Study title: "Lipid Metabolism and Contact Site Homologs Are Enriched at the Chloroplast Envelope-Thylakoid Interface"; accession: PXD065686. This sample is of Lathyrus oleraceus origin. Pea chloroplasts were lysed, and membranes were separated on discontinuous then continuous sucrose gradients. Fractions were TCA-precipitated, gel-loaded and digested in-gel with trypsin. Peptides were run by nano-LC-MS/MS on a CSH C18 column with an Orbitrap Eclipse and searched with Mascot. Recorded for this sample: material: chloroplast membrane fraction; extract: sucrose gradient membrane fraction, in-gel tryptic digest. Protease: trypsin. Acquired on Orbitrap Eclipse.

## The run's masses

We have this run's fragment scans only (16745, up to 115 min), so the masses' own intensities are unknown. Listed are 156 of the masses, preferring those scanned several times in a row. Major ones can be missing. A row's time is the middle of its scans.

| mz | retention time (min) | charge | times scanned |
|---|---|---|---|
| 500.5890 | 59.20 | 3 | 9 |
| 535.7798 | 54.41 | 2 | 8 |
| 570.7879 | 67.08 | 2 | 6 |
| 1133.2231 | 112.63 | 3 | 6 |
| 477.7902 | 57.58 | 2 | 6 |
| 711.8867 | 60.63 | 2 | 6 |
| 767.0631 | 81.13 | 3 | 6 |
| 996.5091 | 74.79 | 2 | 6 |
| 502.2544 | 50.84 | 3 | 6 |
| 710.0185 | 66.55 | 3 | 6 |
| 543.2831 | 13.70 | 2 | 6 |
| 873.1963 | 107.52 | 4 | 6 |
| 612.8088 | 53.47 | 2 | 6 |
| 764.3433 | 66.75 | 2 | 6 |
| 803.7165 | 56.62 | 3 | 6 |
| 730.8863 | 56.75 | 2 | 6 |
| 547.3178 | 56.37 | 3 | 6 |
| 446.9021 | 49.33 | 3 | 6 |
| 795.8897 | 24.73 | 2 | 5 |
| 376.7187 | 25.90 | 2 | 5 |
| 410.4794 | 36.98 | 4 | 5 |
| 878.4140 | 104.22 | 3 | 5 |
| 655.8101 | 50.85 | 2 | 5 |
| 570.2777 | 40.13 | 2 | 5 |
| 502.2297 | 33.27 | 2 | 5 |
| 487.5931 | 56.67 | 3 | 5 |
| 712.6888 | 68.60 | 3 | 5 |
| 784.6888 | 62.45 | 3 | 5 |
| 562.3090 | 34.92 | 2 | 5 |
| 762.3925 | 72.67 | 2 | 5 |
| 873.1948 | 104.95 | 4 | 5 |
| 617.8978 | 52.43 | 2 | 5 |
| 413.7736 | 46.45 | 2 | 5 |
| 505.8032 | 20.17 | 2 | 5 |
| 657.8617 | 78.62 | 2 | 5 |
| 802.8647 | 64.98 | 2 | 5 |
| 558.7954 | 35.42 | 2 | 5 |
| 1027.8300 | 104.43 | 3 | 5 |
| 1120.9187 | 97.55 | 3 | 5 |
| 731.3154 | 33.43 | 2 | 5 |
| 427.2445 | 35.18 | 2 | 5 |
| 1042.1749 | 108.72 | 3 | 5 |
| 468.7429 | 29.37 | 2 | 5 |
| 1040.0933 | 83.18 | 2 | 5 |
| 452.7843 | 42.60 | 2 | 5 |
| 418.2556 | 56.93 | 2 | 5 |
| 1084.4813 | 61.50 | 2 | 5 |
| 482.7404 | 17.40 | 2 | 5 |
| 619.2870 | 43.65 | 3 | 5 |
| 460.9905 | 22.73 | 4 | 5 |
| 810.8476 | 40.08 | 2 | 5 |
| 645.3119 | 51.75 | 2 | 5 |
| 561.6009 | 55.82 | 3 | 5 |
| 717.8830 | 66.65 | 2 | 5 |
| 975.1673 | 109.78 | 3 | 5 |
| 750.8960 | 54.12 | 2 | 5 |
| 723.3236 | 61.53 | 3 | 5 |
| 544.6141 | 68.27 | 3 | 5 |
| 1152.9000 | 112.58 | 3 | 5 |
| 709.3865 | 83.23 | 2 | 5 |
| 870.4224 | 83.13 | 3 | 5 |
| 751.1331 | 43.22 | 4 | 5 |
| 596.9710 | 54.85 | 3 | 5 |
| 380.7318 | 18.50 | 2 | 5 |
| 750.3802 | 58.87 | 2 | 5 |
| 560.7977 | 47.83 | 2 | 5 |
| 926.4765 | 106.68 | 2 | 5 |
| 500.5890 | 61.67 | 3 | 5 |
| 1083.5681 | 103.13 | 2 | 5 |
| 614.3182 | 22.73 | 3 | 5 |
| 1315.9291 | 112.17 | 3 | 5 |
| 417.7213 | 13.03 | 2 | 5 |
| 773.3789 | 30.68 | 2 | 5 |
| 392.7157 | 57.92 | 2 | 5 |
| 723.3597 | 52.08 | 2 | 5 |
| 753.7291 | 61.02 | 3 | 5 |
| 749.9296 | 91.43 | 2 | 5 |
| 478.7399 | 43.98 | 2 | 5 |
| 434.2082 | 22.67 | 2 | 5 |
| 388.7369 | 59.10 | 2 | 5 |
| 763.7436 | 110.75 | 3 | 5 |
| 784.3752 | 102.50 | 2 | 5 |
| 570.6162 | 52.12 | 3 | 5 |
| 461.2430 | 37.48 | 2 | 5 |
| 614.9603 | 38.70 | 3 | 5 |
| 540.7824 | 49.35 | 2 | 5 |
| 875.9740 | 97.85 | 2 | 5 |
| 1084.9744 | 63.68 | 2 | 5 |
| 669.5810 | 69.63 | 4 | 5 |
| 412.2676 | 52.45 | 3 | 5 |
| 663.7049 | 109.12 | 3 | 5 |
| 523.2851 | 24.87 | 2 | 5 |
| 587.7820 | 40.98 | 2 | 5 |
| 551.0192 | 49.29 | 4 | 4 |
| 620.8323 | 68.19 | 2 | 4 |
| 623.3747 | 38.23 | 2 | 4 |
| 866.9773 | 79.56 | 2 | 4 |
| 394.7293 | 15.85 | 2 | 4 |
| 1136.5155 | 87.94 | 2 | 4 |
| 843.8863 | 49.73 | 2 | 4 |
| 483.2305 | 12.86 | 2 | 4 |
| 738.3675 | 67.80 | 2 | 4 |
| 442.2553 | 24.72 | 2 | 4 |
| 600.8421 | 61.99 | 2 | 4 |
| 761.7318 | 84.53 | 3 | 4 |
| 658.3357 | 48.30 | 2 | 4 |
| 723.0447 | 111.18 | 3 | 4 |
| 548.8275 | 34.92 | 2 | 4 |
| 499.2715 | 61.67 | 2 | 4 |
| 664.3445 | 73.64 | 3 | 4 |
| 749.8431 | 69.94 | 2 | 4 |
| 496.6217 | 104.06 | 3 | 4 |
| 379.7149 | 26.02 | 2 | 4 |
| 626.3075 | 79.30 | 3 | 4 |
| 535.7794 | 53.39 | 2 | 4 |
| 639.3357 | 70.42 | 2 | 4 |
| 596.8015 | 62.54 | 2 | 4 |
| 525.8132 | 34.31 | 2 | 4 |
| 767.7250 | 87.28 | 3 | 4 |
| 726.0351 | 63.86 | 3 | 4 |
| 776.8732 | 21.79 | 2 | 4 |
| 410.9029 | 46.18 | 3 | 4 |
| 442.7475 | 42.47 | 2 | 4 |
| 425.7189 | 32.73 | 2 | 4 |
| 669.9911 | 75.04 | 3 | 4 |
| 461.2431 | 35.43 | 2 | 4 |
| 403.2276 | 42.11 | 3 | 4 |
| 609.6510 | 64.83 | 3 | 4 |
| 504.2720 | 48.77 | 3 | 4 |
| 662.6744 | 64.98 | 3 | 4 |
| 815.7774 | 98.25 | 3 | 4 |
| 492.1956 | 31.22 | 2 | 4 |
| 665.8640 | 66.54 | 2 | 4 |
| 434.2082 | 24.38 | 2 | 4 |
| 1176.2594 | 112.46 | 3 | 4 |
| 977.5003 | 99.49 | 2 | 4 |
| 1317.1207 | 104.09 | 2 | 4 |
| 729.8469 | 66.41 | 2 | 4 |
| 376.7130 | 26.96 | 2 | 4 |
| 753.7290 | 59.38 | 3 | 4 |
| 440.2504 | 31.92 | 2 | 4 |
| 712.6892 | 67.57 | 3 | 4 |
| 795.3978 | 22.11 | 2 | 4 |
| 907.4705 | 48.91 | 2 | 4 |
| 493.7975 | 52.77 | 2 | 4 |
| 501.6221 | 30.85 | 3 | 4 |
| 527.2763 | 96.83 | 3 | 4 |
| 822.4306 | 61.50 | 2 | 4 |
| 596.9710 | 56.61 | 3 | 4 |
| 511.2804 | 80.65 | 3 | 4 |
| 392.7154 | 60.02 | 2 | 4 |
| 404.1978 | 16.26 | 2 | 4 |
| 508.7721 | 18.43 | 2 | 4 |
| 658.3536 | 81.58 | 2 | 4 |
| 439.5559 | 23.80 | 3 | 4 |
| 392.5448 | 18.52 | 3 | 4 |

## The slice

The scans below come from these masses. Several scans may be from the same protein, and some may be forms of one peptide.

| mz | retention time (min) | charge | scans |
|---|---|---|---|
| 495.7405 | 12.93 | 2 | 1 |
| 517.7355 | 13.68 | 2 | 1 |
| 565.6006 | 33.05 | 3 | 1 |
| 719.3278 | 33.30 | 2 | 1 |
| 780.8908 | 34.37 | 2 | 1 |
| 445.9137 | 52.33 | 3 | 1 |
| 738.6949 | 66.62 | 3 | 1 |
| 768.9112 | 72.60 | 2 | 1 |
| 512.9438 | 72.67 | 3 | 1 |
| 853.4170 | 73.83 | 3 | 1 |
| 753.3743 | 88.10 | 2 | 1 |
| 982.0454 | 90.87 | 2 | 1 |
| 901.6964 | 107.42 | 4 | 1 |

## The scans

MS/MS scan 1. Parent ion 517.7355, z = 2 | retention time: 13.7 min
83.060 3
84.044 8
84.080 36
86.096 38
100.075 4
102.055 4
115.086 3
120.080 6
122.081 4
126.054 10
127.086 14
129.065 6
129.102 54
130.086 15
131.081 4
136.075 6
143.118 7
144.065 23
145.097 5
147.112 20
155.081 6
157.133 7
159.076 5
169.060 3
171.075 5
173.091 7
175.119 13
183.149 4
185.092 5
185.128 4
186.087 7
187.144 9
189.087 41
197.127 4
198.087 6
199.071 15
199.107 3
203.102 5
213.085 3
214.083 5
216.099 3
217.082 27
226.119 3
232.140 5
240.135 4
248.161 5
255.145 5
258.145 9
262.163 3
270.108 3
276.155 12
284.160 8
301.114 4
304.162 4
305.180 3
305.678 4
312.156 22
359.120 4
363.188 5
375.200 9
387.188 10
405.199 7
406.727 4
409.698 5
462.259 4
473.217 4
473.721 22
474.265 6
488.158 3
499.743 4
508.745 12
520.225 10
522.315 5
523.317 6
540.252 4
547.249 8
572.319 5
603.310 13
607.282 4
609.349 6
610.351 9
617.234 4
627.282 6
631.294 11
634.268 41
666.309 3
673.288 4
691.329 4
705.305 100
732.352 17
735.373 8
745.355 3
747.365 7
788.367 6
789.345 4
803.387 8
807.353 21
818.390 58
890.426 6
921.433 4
Possible sequences:
1. DTLANDEEK [99%]
From: RuBisCO large subunit-binding protein subunit beta, chloroplastic (P08927)
Labelled peaks:
147.112  y(1)
276.155  y(2)
405.199  y(3)
520.225  y(4)
634.268  y(5)
705.305  y(6)
818.390  y(7)
409.698  y(7)++
217.082  b(2)
129.102  y(1)-H2O
130.086  y(1)-NH3
258.145  y(2)-H2O
387.188  y(3)-H2O
199.071  b(2)-H2O
312.156  b(3)-H2O
189.087  a(2)
157.133  internal LA-CO
185.128  internal LA
186.087  internal AN
301.114  internal AND
359.120  internal NDE
84.044  imm. E-H2O
84.080  imm. K-NH3
86.096  imm. L/I
102.055  imm. E

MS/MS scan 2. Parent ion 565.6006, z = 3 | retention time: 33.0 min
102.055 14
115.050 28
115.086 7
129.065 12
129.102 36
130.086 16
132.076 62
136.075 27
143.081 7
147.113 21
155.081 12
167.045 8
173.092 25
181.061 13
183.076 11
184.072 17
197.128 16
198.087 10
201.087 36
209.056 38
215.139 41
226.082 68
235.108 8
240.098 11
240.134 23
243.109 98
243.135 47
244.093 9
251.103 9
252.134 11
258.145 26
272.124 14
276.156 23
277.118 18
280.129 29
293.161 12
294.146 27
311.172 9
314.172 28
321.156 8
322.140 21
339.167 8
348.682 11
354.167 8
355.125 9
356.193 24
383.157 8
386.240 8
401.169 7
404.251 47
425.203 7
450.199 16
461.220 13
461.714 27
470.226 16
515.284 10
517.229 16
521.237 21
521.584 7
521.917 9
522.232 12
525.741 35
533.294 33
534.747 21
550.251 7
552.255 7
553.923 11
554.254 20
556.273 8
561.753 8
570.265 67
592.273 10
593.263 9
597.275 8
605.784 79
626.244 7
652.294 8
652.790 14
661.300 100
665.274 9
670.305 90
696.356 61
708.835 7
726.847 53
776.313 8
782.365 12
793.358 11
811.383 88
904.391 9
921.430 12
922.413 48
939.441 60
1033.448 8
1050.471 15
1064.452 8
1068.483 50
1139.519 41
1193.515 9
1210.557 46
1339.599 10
Possible sequences:
1. NQIEAAEQDYEKEK [99%]
From: a variant or close relative of RuBisCO large subunit-binding protein subunit beta, chloroplastic (P08927)
Labelled peaks:
147.113  y(1)
276.156  y(2)
404.251  y(3)
533.294  y(4)
696.356  y(5)
348.682  y(5)++
811.383  y(6)
939.441  y(7)
470.226  y(7)++
1068.483  y(8)
534.747  y(8)++
1139.519  y(9)
570.265  y(9)++
1210.557  y(10)
605.784  y(10)++
1339.599  y(11)
670.305  y(11)++
726.847  y(12)++
243.109  b(2)
356.193  b(3)
556.273  b(5)
129.102  y(1)-H2O
130.086  y(1)-NH3
258.145  y(2)-H2O
386.240  y(3)-H2O
515.284  y(4)-H2O
921.430  y(7)-H2O
922.413  y(7)-NH3
461.220  y(7)-H2O++
461.714  y(7)-NH3++
1050.471  y(8)-H2O
525.741  y(8)-H2O++
561.753  y(9)-NH3++
597.275  y(10)-NH3++
661.300  y(11)-H2O++
782.365  y(13)-NH3++
226.082  b(2)-NH3
339.167  b(3)-NH3
115.086  internal AA-CO
143.081  internal AA
173.092  internal EA-CO
183.076  internal EA-H2O
201.087  internal EA
215.139  internal IE-CO
243.135  internal IE
244.093  internal QD
272.124  internal EAA
314.172  internal IEA
401.169  internal EAAE
550.251  internal YEKE
102.055  imm. E
136.075  imm. Y

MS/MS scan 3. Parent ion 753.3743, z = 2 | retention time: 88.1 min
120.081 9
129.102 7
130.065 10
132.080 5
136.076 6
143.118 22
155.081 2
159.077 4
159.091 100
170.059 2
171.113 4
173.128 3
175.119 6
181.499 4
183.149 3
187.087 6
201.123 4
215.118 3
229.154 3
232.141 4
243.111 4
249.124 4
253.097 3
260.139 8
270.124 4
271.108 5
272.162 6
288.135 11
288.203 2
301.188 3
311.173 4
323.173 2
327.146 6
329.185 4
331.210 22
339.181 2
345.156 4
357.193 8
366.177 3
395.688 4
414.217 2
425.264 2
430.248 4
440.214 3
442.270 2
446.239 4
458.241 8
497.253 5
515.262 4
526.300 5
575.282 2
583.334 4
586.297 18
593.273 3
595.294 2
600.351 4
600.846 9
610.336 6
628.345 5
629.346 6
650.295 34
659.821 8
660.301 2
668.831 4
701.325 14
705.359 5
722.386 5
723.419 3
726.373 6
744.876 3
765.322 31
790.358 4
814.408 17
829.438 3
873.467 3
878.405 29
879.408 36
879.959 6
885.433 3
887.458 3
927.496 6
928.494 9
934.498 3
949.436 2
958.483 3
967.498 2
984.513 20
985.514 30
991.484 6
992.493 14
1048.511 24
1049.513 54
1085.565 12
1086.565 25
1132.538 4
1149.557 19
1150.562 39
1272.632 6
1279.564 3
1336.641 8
Possible sequences:
1. GIWTGLLDGM[+15.9949]DGRV [99%]
From: Protein LOW PSII ACCUMULATION 1, chloroplastic (KIW84_061779, A0A9D4W6R8)
Labelled peaks:
331.210  y(3)
446.239  y(4)
593.273  y(5)
650.295  y(6)
765.322  y(7)
878.405  y(8)
991.484  y(9)
1048.511  y(10)
1149.557  y(11)
575.282  y(11)++
171.113  b(2)
357.193  b(3)
458.241  b(4)
515.262  b(5)
628.345  b(6)
586.297  y(6)-CH4SO
701.325  y(7)-CH4SO
814.408  y(8)-CH4SO
927.496  y(9)-CH4SO
984.513  y(10)-CH4SO
1085.565  y(11)-CH4SO
1132.538  y(11)-NH3
339.181  b(3)-H2O
497.253  b(5)-H2O
610.336  b(6)-H2O
723.419  b(7)-H2O
143.118  a(2)
430.248  a(4)
600.351  a(6)
272.162  internal TGL
327.146  internal WTG-H2O
345.156  internal WTG
159.091  imm. W

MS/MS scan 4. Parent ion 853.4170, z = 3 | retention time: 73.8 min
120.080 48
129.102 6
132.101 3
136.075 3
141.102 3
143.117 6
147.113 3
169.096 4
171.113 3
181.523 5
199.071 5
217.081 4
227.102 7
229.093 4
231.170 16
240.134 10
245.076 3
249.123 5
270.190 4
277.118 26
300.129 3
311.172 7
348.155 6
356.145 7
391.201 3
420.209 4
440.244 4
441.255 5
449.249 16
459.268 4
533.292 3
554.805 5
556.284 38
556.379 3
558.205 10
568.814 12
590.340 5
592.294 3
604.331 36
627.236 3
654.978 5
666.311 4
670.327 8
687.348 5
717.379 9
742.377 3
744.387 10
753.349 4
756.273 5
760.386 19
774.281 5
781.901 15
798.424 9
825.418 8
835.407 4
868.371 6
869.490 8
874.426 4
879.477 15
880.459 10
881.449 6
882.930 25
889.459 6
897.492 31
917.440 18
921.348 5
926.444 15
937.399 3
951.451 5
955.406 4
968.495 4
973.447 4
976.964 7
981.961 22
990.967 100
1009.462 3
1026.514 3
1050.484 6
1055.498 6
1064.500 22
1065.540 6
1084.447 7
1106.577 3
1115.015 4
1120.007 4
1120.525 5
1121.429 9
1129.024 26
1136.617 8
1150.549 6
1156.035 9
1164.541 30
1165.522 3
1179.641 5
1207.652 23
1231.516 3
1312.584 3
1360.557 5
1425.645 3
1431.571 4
Possible sequences:
1. LRGNN[+0.9840]NKVPAAAPEESDSEFEAVI [85%]
2. LRGNNN[+0.9840]KVPAAAPEESDSEFEAVI [5%]
From: Uncharacterized protein (KIW84_040770, A0A9D5AKI6)
Labelled peaks, assuming the first:
132.101  y(1)
231.170  y(2)
270.190  b(2)
441.255  b(4)
556.284  b(5)
670.327  b(6)
798.424  b(7)
897.492  b(8)
449.249  b(8)++
533.292  b(10)++
1136.617  b(11)
568.814  b(11)++
1207.652  b(12)
604.331  b(12)++
717.379  b(14)++
781.901  b(15)++
825.418  b(16)++
882.930  b(17)++
926.444  b(18)++
990.967  b(19)++
1064.500  b(20)++
1129.024  b(21)++
1164.541  b(22)++
1050.484  y(20)-H2O++
391.201  b(7)-NH3++
879.477  b(8)-H2O
880.459  b(8)-NH3
440.244  b(8)-H2O++
917.440  b(18)-H2O++
981.961  b(19)-H2O++
1055.498  b(20)-H2O++
1120.007  b(21)-H2O++
1156.035  b(22)-NH3++
869.490  a(8)
141.102  internal PA-CO
143.117  internal AV-CO
169.096  internal PA
171.113  internal AV
199.071  internal ES-H2O
217.081  internal ES
227.102  internal PE
240.134  internal PAA
249.123  internal EF-CO
277.118  internal EF
311.172  internal PAAA
348.155  internal FEA
356.145  internal PEE
558.205  internal PEESD
120.080  imm. F

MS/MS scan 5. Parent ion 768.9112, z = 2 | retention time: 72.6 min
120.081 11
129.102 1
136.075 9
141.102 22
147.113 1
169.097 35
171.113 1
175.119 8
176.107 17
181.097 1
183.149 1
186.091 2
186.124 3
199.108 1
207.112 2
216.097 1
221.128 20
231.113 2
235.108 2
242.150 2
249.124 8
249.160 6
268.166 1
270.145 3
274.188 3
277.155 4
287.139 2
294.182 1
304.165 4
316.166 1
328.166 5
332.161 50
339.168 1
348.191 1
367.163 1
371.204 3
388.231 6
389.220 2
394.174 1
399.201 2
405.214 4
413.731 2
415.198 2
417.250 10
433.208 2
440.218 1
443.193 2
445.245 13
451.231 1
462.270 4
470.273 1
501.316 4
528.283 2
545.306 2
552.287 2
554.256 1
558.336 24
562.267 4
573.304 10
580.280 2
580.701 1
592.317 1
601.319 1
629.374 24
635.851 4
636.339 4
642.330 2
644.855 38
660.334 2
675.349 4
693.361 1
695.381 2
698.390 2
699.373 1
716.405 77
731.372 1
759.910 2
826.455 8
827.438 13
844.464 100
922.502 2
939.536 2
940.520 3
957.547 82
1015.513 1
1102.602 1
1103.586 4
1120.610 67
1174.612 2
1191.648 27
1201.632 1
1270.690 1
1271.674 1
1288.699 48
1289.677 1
Possible sequences:
1. FTPAYLQSAGLNVR [99%]
From: Chloroplast phosphoenolpyruvate/phosphate translocator (KIW84_053379, A4UTS3)
Labelled peaks:
175.119  y(1)
274.188  y(2)
388.231  y(3)
501.316  y(4)
558.336  y(5)
629.374  y(6)
716.405  y(7)
844.464  y(8)
957.547  y(9)
1120.610  y(10)
1191.648  y(11)
1288.699  y(12)
644.855  y(12)++
695.381  y(13)++
249.124  b(2)
580.280  b(5)
693.361  b(6)
371.204  y(3)-NH3
698.390  y(7)-H2O
699.373  y(7)-NH3
826.455  y(8)-H2O
827.438  y(8)-NH3
413.731  y(8)-H2O++
939.536  y(9)-H2O
940.520  y(9)-NH3
470.273  y(9)-H2O++
1102.602  y(10)-H2O
1103.586  y(10)-NH3
1174.612  y(11)-NH3
1270.690  y(12)-H2O
1271.674  y(12)-NH3
635.851  y(12)-H2O++
636.339  y(12)-NH3++
231.113  b(2)-H2O
328.166  b(3)-H2O
399.201  b(4)-H2O
562.267  b(5)-H2O
675.349  b(6)-H2O
221.128  a(2)
759.910  p-H2O++
141.102  internal PA-CO
169.097  internal PA
171.113  internal GL
181.097  internal TP-H2O
199.108  internal TP
207.112  internal AY-CO
216.097  internal QS
235.108  internal AY
242.150  internal LQ
249.160  internal YL-CO
270.145  internal TPA
277.155  internal YL
332.161  internal PAY
348.191  internal AYL
405.214  internal YLQ
433.208  internal TPAY
445.245  internal PAYL
573.304  internal PAYLQ
660.334  internal PAYLQS
120.081  imm. F
136.075  imm. Y

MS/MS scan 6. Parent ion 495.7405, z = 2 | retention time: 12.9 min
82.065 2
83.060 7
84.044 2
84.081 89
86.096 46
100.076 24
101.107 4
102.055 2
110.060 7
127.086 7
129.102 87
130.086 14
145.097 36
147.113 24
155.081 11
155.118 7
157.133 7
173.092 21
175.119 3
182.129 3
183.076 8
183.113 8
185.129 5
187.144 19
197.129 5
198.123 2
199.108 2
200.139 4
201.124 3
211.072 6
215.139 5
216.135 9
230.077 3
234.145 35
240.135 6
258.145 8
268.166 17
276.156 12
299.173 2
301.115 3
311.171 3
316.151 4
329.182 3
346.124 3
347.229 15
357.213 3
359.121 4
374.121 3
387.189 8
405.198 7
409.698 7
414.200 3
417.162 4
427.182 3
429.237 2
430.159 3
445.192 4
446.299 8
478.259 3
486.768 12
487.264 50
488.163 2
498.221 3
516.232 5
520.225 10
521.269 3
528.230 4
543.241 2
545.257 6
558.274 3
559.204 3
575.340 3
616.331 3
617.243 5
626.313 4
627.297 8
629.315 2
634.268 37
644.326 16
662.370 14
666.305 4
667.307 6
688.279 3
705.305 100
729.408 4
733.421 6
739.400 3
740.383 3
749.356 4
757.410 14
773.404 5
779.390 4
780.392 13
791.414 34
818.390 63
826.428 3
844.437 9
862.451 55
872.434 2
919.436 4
Possible sequences:
1. ATLANDEEK [99%]
From: a variant or close relative of RuBisCO large subunit-binding protein subunit beta, chloroplastic (P08927)
Labelled peaks:
147.113  y(1)
276.156  y(2)
405.198  y(3)
520.225  y(4)
634.268  y(5)
705.305  y(6)
818.390  y(7)
409.698  y(7)++
919.436  y(8)
173.092  b(2)
357.213  b(4)
129.102  y(1)-H2O
130.086  y(1)-NH3
258.145  y(2)-H2O
387.189  y(3)-H2O
617.243  y(5)-NH3
688.279  y(6)-NH3
155.081  b(2)-H2O
268.166  b(3)-H2O
145.097  a(2)
299.173  internal LAN
301.115  internal AND
359.121  internal NDE
374.121  internal DEE
414.200  internal LAND
430.159  internal ANDE
488.163  internal NDEE
84.044  imm. E-H2O
84.081  imm. K-NH3
86.096  imm. L/I
101.107  imm. K
102.055  imm. E
Probably co-isolated: KAESEVLSK, 2+, precursor 495.78. Ions: b(2) 200.139, y(2) 234.145, b(3) 329.182, y(3) 347.229, y(4) 446.299, b(5) 545.257, y(5) 575.340, b(6) 644.326, y(6) 662.370, b(7) 757.410, y(7) 791.414, b(8) 844.437, y(8) 862.451

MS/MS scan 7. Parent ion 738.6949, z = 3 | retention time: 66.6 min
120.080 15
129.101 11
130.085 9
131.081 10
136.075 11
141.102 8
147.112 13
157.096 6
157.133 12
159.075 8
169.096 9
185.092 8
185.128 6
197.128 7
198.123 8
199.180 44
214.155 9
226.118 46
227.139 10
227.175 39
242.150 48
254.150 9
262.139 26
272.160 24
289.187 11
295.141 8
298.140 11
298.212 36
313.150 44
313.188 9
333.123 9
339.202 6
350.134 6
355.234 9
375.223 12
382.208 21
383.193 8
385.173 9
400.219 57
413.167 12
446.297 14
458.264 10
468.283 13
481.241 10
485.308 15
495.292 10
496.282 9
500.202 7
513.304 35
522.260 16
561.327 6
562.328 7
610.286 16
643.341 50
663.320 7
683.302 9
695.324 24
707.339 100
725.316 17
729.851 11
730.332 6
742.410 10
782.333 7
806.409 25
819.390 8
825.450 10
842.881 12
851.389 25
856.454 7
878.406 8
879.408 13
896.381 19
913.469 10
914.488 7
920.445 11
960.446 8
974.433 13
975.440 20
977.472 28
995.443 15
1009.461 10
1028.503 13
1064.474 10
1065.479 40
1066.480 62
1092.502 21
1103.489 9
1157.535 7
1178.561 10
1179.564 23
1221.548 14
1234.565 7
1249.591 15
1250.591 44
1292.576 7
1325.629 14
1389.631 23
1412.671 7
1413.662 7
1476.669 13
Possible sequences:
1. SAIQLPQSPAEDGNVGQM[+15.9949]IDK [99%]
From: AB hydrolase-1 domain-containing protein (KIW84_077015, A0A9D4VZR7)
Labelled peaks:
147.112  y(1)
262.139  y(2)
375.223  y(3)
522.260  y(4)
707.339  y(6)
806.409  y(7)
920.445  y(8)
977.472  y(9)
1092.502  y(10)
1221.548  y(11)
1292.576  y(12)
1389.631  y(13)
695.324  y(13)++
1476.669  y(14)
851.389  y(16)++
1028.503  y(19)++
159.075  b(2)
272.160  b(3)
400.219  b(4)
513.304  b(5)
825.450  b(8)
129.101  y(1)-H2O
130.085  y(1)-NH3
458.264  y(4)-CH4SO
643.341  y(6)-CH4SO
742.410  y(7)-CH4SO
856.454  y(8)-CH4SO
913.469  y(9)-CH4SO
960.446  y(9)-NH3
1157.535  y(11)-CH4SO
1325.629  y(13)-CH4SO
663.320  y(13)-CH4SO++
1412.671  y(14)-CH4SO
730.332  y(14)-NH3++
819.390  y(16)-CH4SO++
842.881  y(16)-NH3++
254.150  b(3)-H2O
382.208  b(4)-H2O
383.193  b(4)-NH3
495.292  b(5)-H2O
496.282  b(5)-NH3
131.081  a(2)
485.308  a(5)
295.141  internal PQS-H2O
298.140  internal PAE
313.150  internal PQS
313.188  internal AIQ
333.123  internal GQM[+15.9949]
339.202  internal QLP
355.234  internal IQL
385.173  internal SPAE
413.167  internal PAED
481.241  internal PQSPA
610.286  internal PQSPAE
1413.662  y(14)-CH4SO isotope

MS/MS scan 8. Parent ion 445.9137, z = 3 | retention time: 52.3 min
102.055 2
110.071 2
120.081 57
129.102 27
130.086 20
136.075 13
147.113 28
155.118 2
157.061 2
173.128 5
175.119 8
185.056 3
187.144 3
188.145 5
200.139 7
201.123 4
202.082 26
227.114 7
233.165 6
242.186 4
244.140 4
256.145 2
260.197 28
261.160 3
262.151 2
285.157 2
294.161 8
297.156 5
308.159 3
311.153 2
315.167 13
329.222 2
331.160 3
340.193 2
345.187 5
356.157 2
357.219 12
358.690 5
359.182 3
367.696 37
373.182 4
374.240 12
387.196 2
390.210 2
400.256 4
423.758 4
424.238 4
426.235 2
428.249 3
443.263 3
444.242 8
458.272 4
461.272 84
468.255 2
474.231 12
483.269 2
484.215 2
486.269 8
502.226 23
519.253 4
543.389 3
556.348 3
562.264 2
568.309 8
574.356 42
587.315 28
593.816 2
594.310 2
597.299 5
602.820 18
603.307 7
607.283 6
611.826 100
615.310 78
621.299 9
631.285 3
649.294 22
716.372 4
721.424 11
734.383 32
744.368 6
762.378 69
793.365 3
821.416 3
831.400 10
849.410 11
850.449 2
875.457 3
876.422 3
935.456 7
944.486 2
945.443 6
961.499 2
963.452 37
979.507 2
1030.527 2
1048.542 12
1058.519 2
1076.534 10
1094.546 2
Possible sequences:
1. LSREEFLSNLK [99%]
From: Protein LOW PSII ACCUMULATION 1, chloroplastic (KIW84_061779, A0A9D4W6R8)
Labelled peaks:
147.113  y(1)
260.197  y(2)
374.240  y(3)
461.272  y(4)
574.356  y(5)
721.424  y(6)
979.507  y(8)
568.309  y(9)++
611.826  y(10)++
201.123  b(2)
486.269  b(4)
615.310  b(5)
308.159  b(5)++
762.378  b(6)
875.457  b(7)
1076.534  b(9)
129.102  y(1)-H2O
130.086  y(1)-NH3
242.186  y(2)-H2O
443.263  y(4)-H2O
444.242  y(4)-NH3
556.348  y(5)-H2O
961.499  y(8)-H2O
602.820  y(10)-H2O++
603.307  y(10)-NH3++
468.255  b(4)-H2O
597.299  b(5)-H2O
744.368  b(6)-H2O
373.182  b(6)-NH3++
944.486  b(8)-H2O
1058.519  b(9)-H2O
173.128  a(2)
458.272  a(4)
587.315  a(5)
734.383  a(6)
1048.542  a(9)
202.082  internal SN
233.165  internal FL-CO
244.140  internal SR
261.160  internal FL
297.156  internal LSN-H2O
315.167  internal LSN
428.249  internal LSNL
502.226  internal SREE
562.264  internal REEF
102.055  imm. E
120.081  imm. F

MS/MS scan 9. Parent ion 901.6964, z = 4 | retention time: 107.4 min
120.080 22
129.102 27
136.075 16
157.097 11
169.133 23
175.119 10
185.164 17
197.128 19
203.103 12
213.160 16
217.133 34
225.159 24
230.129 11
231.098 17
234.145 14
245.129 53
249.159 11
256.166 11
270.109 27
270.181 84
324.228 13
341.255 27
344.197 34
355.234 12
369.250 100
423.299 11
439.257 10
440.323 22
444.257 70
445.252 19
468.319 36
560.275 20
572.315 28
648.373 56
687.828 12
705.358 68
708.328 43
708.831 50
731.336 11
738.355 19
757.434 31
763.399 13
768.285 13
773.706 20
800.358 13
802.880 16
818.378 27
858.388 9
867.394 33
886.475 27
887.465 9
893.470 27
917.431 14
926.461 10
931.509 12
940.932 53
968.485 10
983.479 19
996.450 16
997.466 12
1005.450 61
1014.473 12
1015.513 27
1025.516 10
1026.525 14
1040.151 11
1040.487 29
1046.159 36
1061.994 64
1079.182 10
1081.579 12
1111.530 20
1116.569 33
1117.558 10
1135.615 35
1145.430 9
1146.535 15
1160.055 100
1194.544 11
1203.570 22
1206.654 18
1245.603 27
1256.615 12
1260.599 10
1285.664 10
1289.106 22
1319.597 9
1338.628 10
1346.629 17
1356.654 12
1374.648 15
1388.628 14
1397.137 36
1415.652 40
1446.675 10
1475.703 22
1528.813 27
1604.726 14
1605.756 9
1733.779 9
Possible sequences:
1. GVLVVPFVTDGNSPVLEFEETEETEEGKQPATR [99%]
From: Protein LOW PSII ACCUMULATION 1, chloroplastic (KIW84_061779, A0A9D4W6R8)
Labelled peaks:
175.119  y(1)
444.257  y(4)
572.315  y(5)
234.145  y(6)+++
757.434  y(7)
886.475  y(8)
1015.513  y(9)
1116.569  y(10)
1245.603  y(11)
1374.648  y(12)
687.828  y(12)++
1475.703  y(13)
738.355  y(13)++
1604.726  y(14)
802.880  y(14)++
1733.779  y(15)
867.394  y(15)++
940.932  y(16)++
1005.450  y(17)++
1061.994  y(18)++
708.328  y(18)+++
1111.530  y(19)++
1160.055  y(20)++
773.706  y(20)+++
1203.570  y(21)++
1260.599  y(22)++
1289.106  y(23)++
1346.629  y(24)++
1397.137  y(25)++
1446.675  y(26)++
1046.159  y(28)+++
1079.182  y(29)+++
157.097  b(2)
270.181  b(3)
369.250  b(4)
468.319  b(5)
1285.664  b(13)
1356.654  y(12)-H2O
858.388  y(15)-H2O++
996.450  y(17)-H2O++
1388.628  y(25)-NH3++
129.102  a(2)
341.255  a(4)
440.323  a(5)
169.133  internal VP-CO
185.164  internal VL-CO
197.128  internal VP
203.103  internal ET-CO
213.160  internal VL
217.133  internal PF-CO
231.098  internal ET
245.129  internal PF
344.197  internal VPF
439.257  internal PVLE
560.275  internal PFVTD
120.080  imm. F

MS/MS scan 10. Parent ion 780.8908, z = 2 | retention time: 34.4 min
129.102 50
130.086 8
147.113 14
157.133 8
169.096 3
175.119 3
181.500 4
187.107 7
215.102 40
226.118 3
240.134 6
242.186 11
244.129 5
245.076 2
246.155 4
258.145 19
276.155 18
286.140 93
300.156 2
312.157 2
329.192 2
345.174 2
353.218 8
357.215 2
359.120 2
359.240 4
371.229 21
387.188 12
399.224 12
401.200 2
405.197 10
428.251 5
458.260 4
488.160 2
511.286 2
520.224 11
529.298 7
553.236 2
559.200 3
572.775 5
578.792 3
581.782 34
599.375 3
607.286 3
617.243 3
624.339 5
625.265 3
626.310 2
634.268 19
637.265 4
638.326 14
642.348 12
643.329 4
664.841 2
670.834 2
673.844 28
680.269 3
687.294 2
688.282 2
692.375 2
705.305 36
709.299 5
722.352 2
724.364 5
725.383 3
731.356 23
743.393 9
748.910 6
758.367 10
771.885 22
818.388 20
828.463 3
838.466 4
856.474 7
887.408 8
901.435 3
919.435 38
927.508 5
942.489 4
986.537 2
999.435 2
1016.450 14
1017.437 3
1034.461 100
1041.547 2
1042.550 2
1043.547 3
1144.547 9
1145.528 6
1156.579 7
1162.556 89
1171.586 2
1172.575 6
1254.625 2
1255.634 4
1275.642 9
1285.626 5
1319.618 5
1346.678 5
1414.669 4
Compared with scan 1, this peptide measures about 526.31 Da heavier. The peaks in common include that scan's y(1), y(2), y(3), y(4), y(5), y(6) and y(7). Moved by the same mass: scan 1's b(2) to 743.393 (b(7) here).
Possible sequences:
1. VDAIKDTLANDEEK [99%]
From: RuBisCO large subunit-binding protein subunit beta, chloroplastic (P08927)
Labelled peaks:
147.113  y(1)
276.155  y(2)
405.197  y(3)
520.224  y(4)
634.268  y(5)
705.305  y(6)
818.388  y(7)
919.435  y(8)
1034.461  y(9)
1162.556  y(10)
581.782  y(10)++
1275.642  y(11)
638.326  y(11)++
1346.678  y(12)
673.844  y(12)++
731.356  y(13)++
215.102  b(2)
286.140  b(3)
399.224  b(4)
642.348  b(6)
743.393  b(7)
856.474  b(8)
927.508  b(9)
1041.547  b(10)
1156.579  b(11)
578.792  b(11)++
1285.626  b(12)
1414.669  b(13)
129.102  y(1)-H2O
130.086  y(1)-NH3
387.188  y(3)-H2O
617.243  y(5)-NH3
687.294  y(6)-H2O
688.282  y(6)-NH3
1016.450  y(9)-H2O
1017.437  y(9)-NH3
1144.547  y(10)-H2O
1145.528  y(10)-NH3
572.775  y(10)-H2O++
664.841  y(12)-H2O++
722.352  y(13)-H2O++
624.339  b(6)-H2O
725.383  b(7)-H2O
838.466  b(8)-H2O
187.107  a(2)
258.145  a(3)
371.229  a(4)
771.885  p-H2O++
242.186  internal IK
244.129  internal KD
245.076  internal DE
300.156  internal DAI
345.174  internal KDT
357.215  internal IKD
359.120  internal NDE
401.200  internal DTLA
428.251  internal DAIK
458.260  internal IKDT
488.160  internal NDEE
1042.550  b(10) isotope

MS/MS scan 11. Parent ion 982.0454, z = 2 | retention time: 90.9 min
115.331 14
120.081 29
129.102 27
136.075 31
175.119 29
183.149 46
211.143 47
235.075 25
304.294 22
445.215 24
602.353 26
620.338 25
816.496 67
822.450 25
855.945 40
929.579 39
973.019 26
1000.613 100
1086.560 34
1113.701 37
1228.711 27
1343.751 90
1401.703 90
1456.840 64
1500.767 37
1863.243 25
Possible sequences:
1. KSQYLDDIAILTGGTVIR [99%]
From: RuBisCO large subunit-binding protein subunit beta, chloroplastic (P08927)
Labelled peaks:
175.119  y(1)
602.353  y(6)
816.496  y(8)
929.579  y(9)
1000.613  y(10)
1113.701  y(11)
1228.711  y(12)
1343.751  y(13)
1456.840  y(14)
620.338  b(5)
1401.703  b(13)-NH3
136.075  imm. Y

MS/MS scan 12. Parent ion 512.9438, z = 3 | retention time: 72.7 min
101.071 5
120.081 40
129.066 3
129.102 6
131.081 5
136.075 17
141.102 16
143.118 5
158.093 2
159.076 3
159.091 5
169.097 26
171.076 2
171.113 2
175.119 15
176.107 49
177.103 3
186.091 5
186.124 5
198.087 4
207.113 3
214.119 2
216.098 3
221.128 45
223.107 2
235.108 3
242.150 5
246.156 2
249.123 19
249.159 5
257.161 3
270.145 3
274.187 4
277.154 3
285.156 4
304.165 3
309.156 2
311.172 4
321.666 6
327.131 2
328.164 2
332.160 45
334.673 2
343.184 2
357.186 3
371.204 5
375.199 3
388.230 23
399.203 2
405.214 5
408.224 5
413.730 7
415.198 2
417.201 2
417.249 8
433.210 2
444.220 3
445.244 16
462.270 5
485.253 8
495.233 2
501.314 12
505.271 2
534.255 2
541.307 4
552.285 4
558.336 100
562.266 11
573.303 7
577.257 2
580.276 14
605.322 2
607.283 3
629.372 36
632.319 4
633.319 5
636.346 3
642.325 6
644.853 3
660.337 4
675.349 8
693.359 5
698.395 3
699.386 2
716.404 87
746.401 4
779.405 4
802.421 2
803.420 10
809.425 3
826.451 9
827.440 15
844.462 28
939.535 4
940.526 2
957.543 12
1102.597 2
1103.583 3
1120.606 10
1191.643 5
Same neutral mass as scan 5, at another charge and at about the same time. The peaks in common include scan 5's y(5), y(6), y(7), y(8), y(9), y(10), y(11) and y(12)++.
Possible sequences:
1. FTPAYLQSAGLNVR [99%]
From: Chloroplast phosphoenolpyruvate/phosphate translocator (KIW84_053379, A4UTS3)
Labelled peaks:
175.119  y(1)
274.187  y(2)
388.230  y(3)
501.314  y(4)
558.336  y(5)
629.372  y(6)
716.404  y(7)
844.462  y(8)
957.543  y(9)
1120.606  y(10)
1191.643  y(11)
644.853  y(12)++
249.123  b(2)
580.276  b(5)
693.359  b(6)
158.093  y(1)-NH3
257.161  y(2)-NH3
371.204  y(3)-NH3
541.307  y(5)-NH3
698.395  y(7)-H2O
826.451  y(8)-H2O
827.440  y(8)-NH3
413.730  y(8)-H2O++
939.535  y(9)-H2O
940.526  y(9)-NH3
1102.597  y(10)-H2O
1103.583  y(10)-NH3
636.346  y(12)-NH3++
328.164  b(3)-H2O
399.203  b(4)-H2O
562.266  b(5)-H2O
675.349  b(6)-H2O
221.128  a(2)
552.285  a(5)
129.066  internal AG
131.081  internal SA-CO
141.102  internal PA-CO
143.118  internal GL-CO
159.076  internal SA
169.097  internal PA
171.113  internal GL
186.124  internal NV-CO
198.087  internal QS-H2O
207.113  internal AY-CO
214.119  internal NV
216.098  internal QS
235.108  internal AY
242.150  internal LQ
249.159  internal YL-CO
270.145  internal TPA
277.154  internal YL
285.156  internal GLN
332.160  internal PAY
405.214  internal YLQ
433.210  internal TPAY
445.244  internal PAYL
573.303  internal PAYLQ
660.337  internal PAYLQS
101.071  imm. Q
120.081  imm. F
136.075  imm. Y

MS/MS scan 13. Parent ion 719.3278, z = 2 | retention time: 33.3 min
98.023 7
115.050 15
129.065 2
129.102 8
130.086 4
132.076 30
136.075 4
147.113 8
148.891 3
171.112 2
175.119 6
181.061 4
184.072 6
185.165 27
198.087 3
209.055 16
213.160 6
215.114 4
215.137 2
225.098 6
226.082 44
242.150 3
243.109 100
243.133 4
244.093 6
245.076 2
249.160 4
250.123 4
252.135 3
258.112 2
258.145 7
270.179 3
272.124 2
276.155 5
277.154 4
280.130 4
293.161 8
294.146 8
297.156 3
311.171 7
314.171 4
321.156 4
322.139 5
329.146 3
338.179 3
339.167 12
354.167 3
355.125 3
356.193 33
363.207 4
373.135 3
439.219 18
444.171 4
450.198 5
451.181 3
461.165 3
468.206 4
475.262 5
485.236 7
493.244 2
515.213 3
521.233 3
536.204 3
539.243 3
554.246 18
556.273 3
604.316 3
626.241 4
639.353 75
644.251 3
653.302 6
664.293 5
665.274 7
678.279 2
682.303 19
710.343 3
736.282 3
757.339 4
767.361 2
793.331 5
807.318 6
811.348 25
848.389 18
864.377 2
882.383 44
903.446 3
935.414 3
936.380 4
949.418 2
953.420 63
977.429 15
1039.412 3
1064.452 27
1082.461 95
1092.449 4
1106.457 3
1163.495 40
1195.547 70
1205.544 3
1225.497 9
Compared with scan 2, the neutral mass is about 257.14 Da lighter. Shared peaks include that scan's b(2), b(3), b(5), y(1) and y(2). Moved by the same mass: scan 2's y(5) to 439.219 (y(3) here), y(6) to 554.246 (y(4) here), y(7) to 682.303 (y(5) here), y(8) to 811.348 (y(6) here), y(9) to 882.383 (y(7) here).
Possible sequences:
1. NQIEAAEQDYEK [99%]
From: a variant or close relative of RuBisCO large subunit-binding protein subunit beta, chloroplastic (P08927)
Labelled peaks:
147.113  y(1)
276.155  y(2)
439.219  y(3)
554.246  y(4)
682.303  y(5)
811.348  y(6)
882.383  y(7)
953.420  y(8)
1082.461  y(9)
1195.547  y(10)
243.109  b(2)
356.193  b(3)
485.236  b(4)
556.273  b(5)
129.102  y(1)-H2O
130.086  y(1)-NH3
258.145  y(2)-H2O
664.293  y(5)-H2O
665.274  y(5)-NH3
793.331  y(6)-H2O
864.377  y(7)-H2O
935.414  y(8)-H2O
1064.452  y(9)-H2O
653.302  y(11)-H2O++
225.098  b(2)-H2O
226.082  b(2)-NH3
338.179  b(3)-H2O
339.167  b(3)-NH3
468.206  b(4)-NH3
539.243  b(5)-NH3
215.114  a(2)
215.137  internal IE-CO
242.150  internal QI
243.133  internal IE
244.093  internal QD
272.124  internal EAA
314.171  internal IEA
329.146  internal AEQ
355.125  internal EQD-H2O
373.135  internal EQD
444.171  internal AEQD
136.075  imm. Y

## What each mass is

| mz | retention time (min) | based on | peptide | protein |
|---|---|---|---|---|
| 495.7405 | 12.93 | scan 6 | ATLANDEEK | a variant or close relative of RuBisCO large subunit-binding protein subunit beta, chloroplastic (P08927) |
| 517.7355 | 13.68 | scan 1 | DTLANDEEK | RuBisCO large subunit-binding protein subunit beta, chloroplastic (P08927) |
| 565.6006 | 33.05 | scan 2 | NQIEAAEQDYEKEK | a variant or close relative of RuBisCO large subunit-binding protein subunit beta, chloroplastic (P08927) |
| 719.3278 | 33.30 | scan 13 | NQIEAAEQDYEK | a variant or close relative of RuBisCO large subunit-binding protein subunit beta, chloroplastic (P08927) |
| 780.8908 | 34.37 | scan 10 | VDAIKDTLANDEEK | RuBisCO large subunit-binding protein subunit beta, chloroplastic (P08927) |
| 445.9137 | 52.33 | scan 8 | LSREEFLSNLK | Protein LOW PSII ACCUMULATION 1, chloroplastic (A0A9D4W6R8) |
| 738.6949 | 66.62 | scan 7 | SAIQLPQSPAEDGNVGQM[+15.9949]IDK | AB hydrolase-1 domain-containing protein (A0A9D4VZR7) |
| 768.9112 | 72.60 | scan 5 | FTPAYLQSAGLNVR | Chloroplast phosphoenolpyruvate/phosphate translocator (A4UTS3) |
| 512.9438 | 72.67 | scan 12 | FTPAYLQSAGLNVR | Chloroplast phosphoenolpyruvate/phosphate translocator (A4UTS3) |
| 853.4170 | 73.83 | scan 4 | LRGNN[+0.9840]NKVPAAAPEESDSEFEAVI (site uncertain) | Uncharacterized protein (A0A9D5AKI6) |
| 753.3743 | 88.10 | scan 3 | GIWTGLLDGM[+15.9949]DGRV | Protein LOW PSII ACCUMULATION 1, chloroplastic (A0A9D4W6R8) |
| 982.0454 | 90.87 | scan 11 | KSQYLDDIAILTGGTVIR | RuBisCO large subunit-binding protein subunit beta, chloroplastic (P08927) |
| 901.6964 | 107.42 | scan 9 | GVLVVPFVTDGNSPVLEFEETEETEEGKQPATR | Protein LOW PSII ACCUMULATION 1, chloroplastic (A0A9D4W6R8) |

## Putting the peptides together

- Scans 1, 2, 6, 10, 11 and 13: 6 peptides of RuBisCO large subunit-binding protein subunit beta, chloroplastic (P08927) or of its close relatives.
- Scans 3, 8 and 9: 3 peptides of Protein LOW PSII ACCUMULATION 1, chloroplastic (KIW84_061779, A0A9D4W6R8). These scans cover residues 154-164, 212-244 and 310-323 of its 323 residues.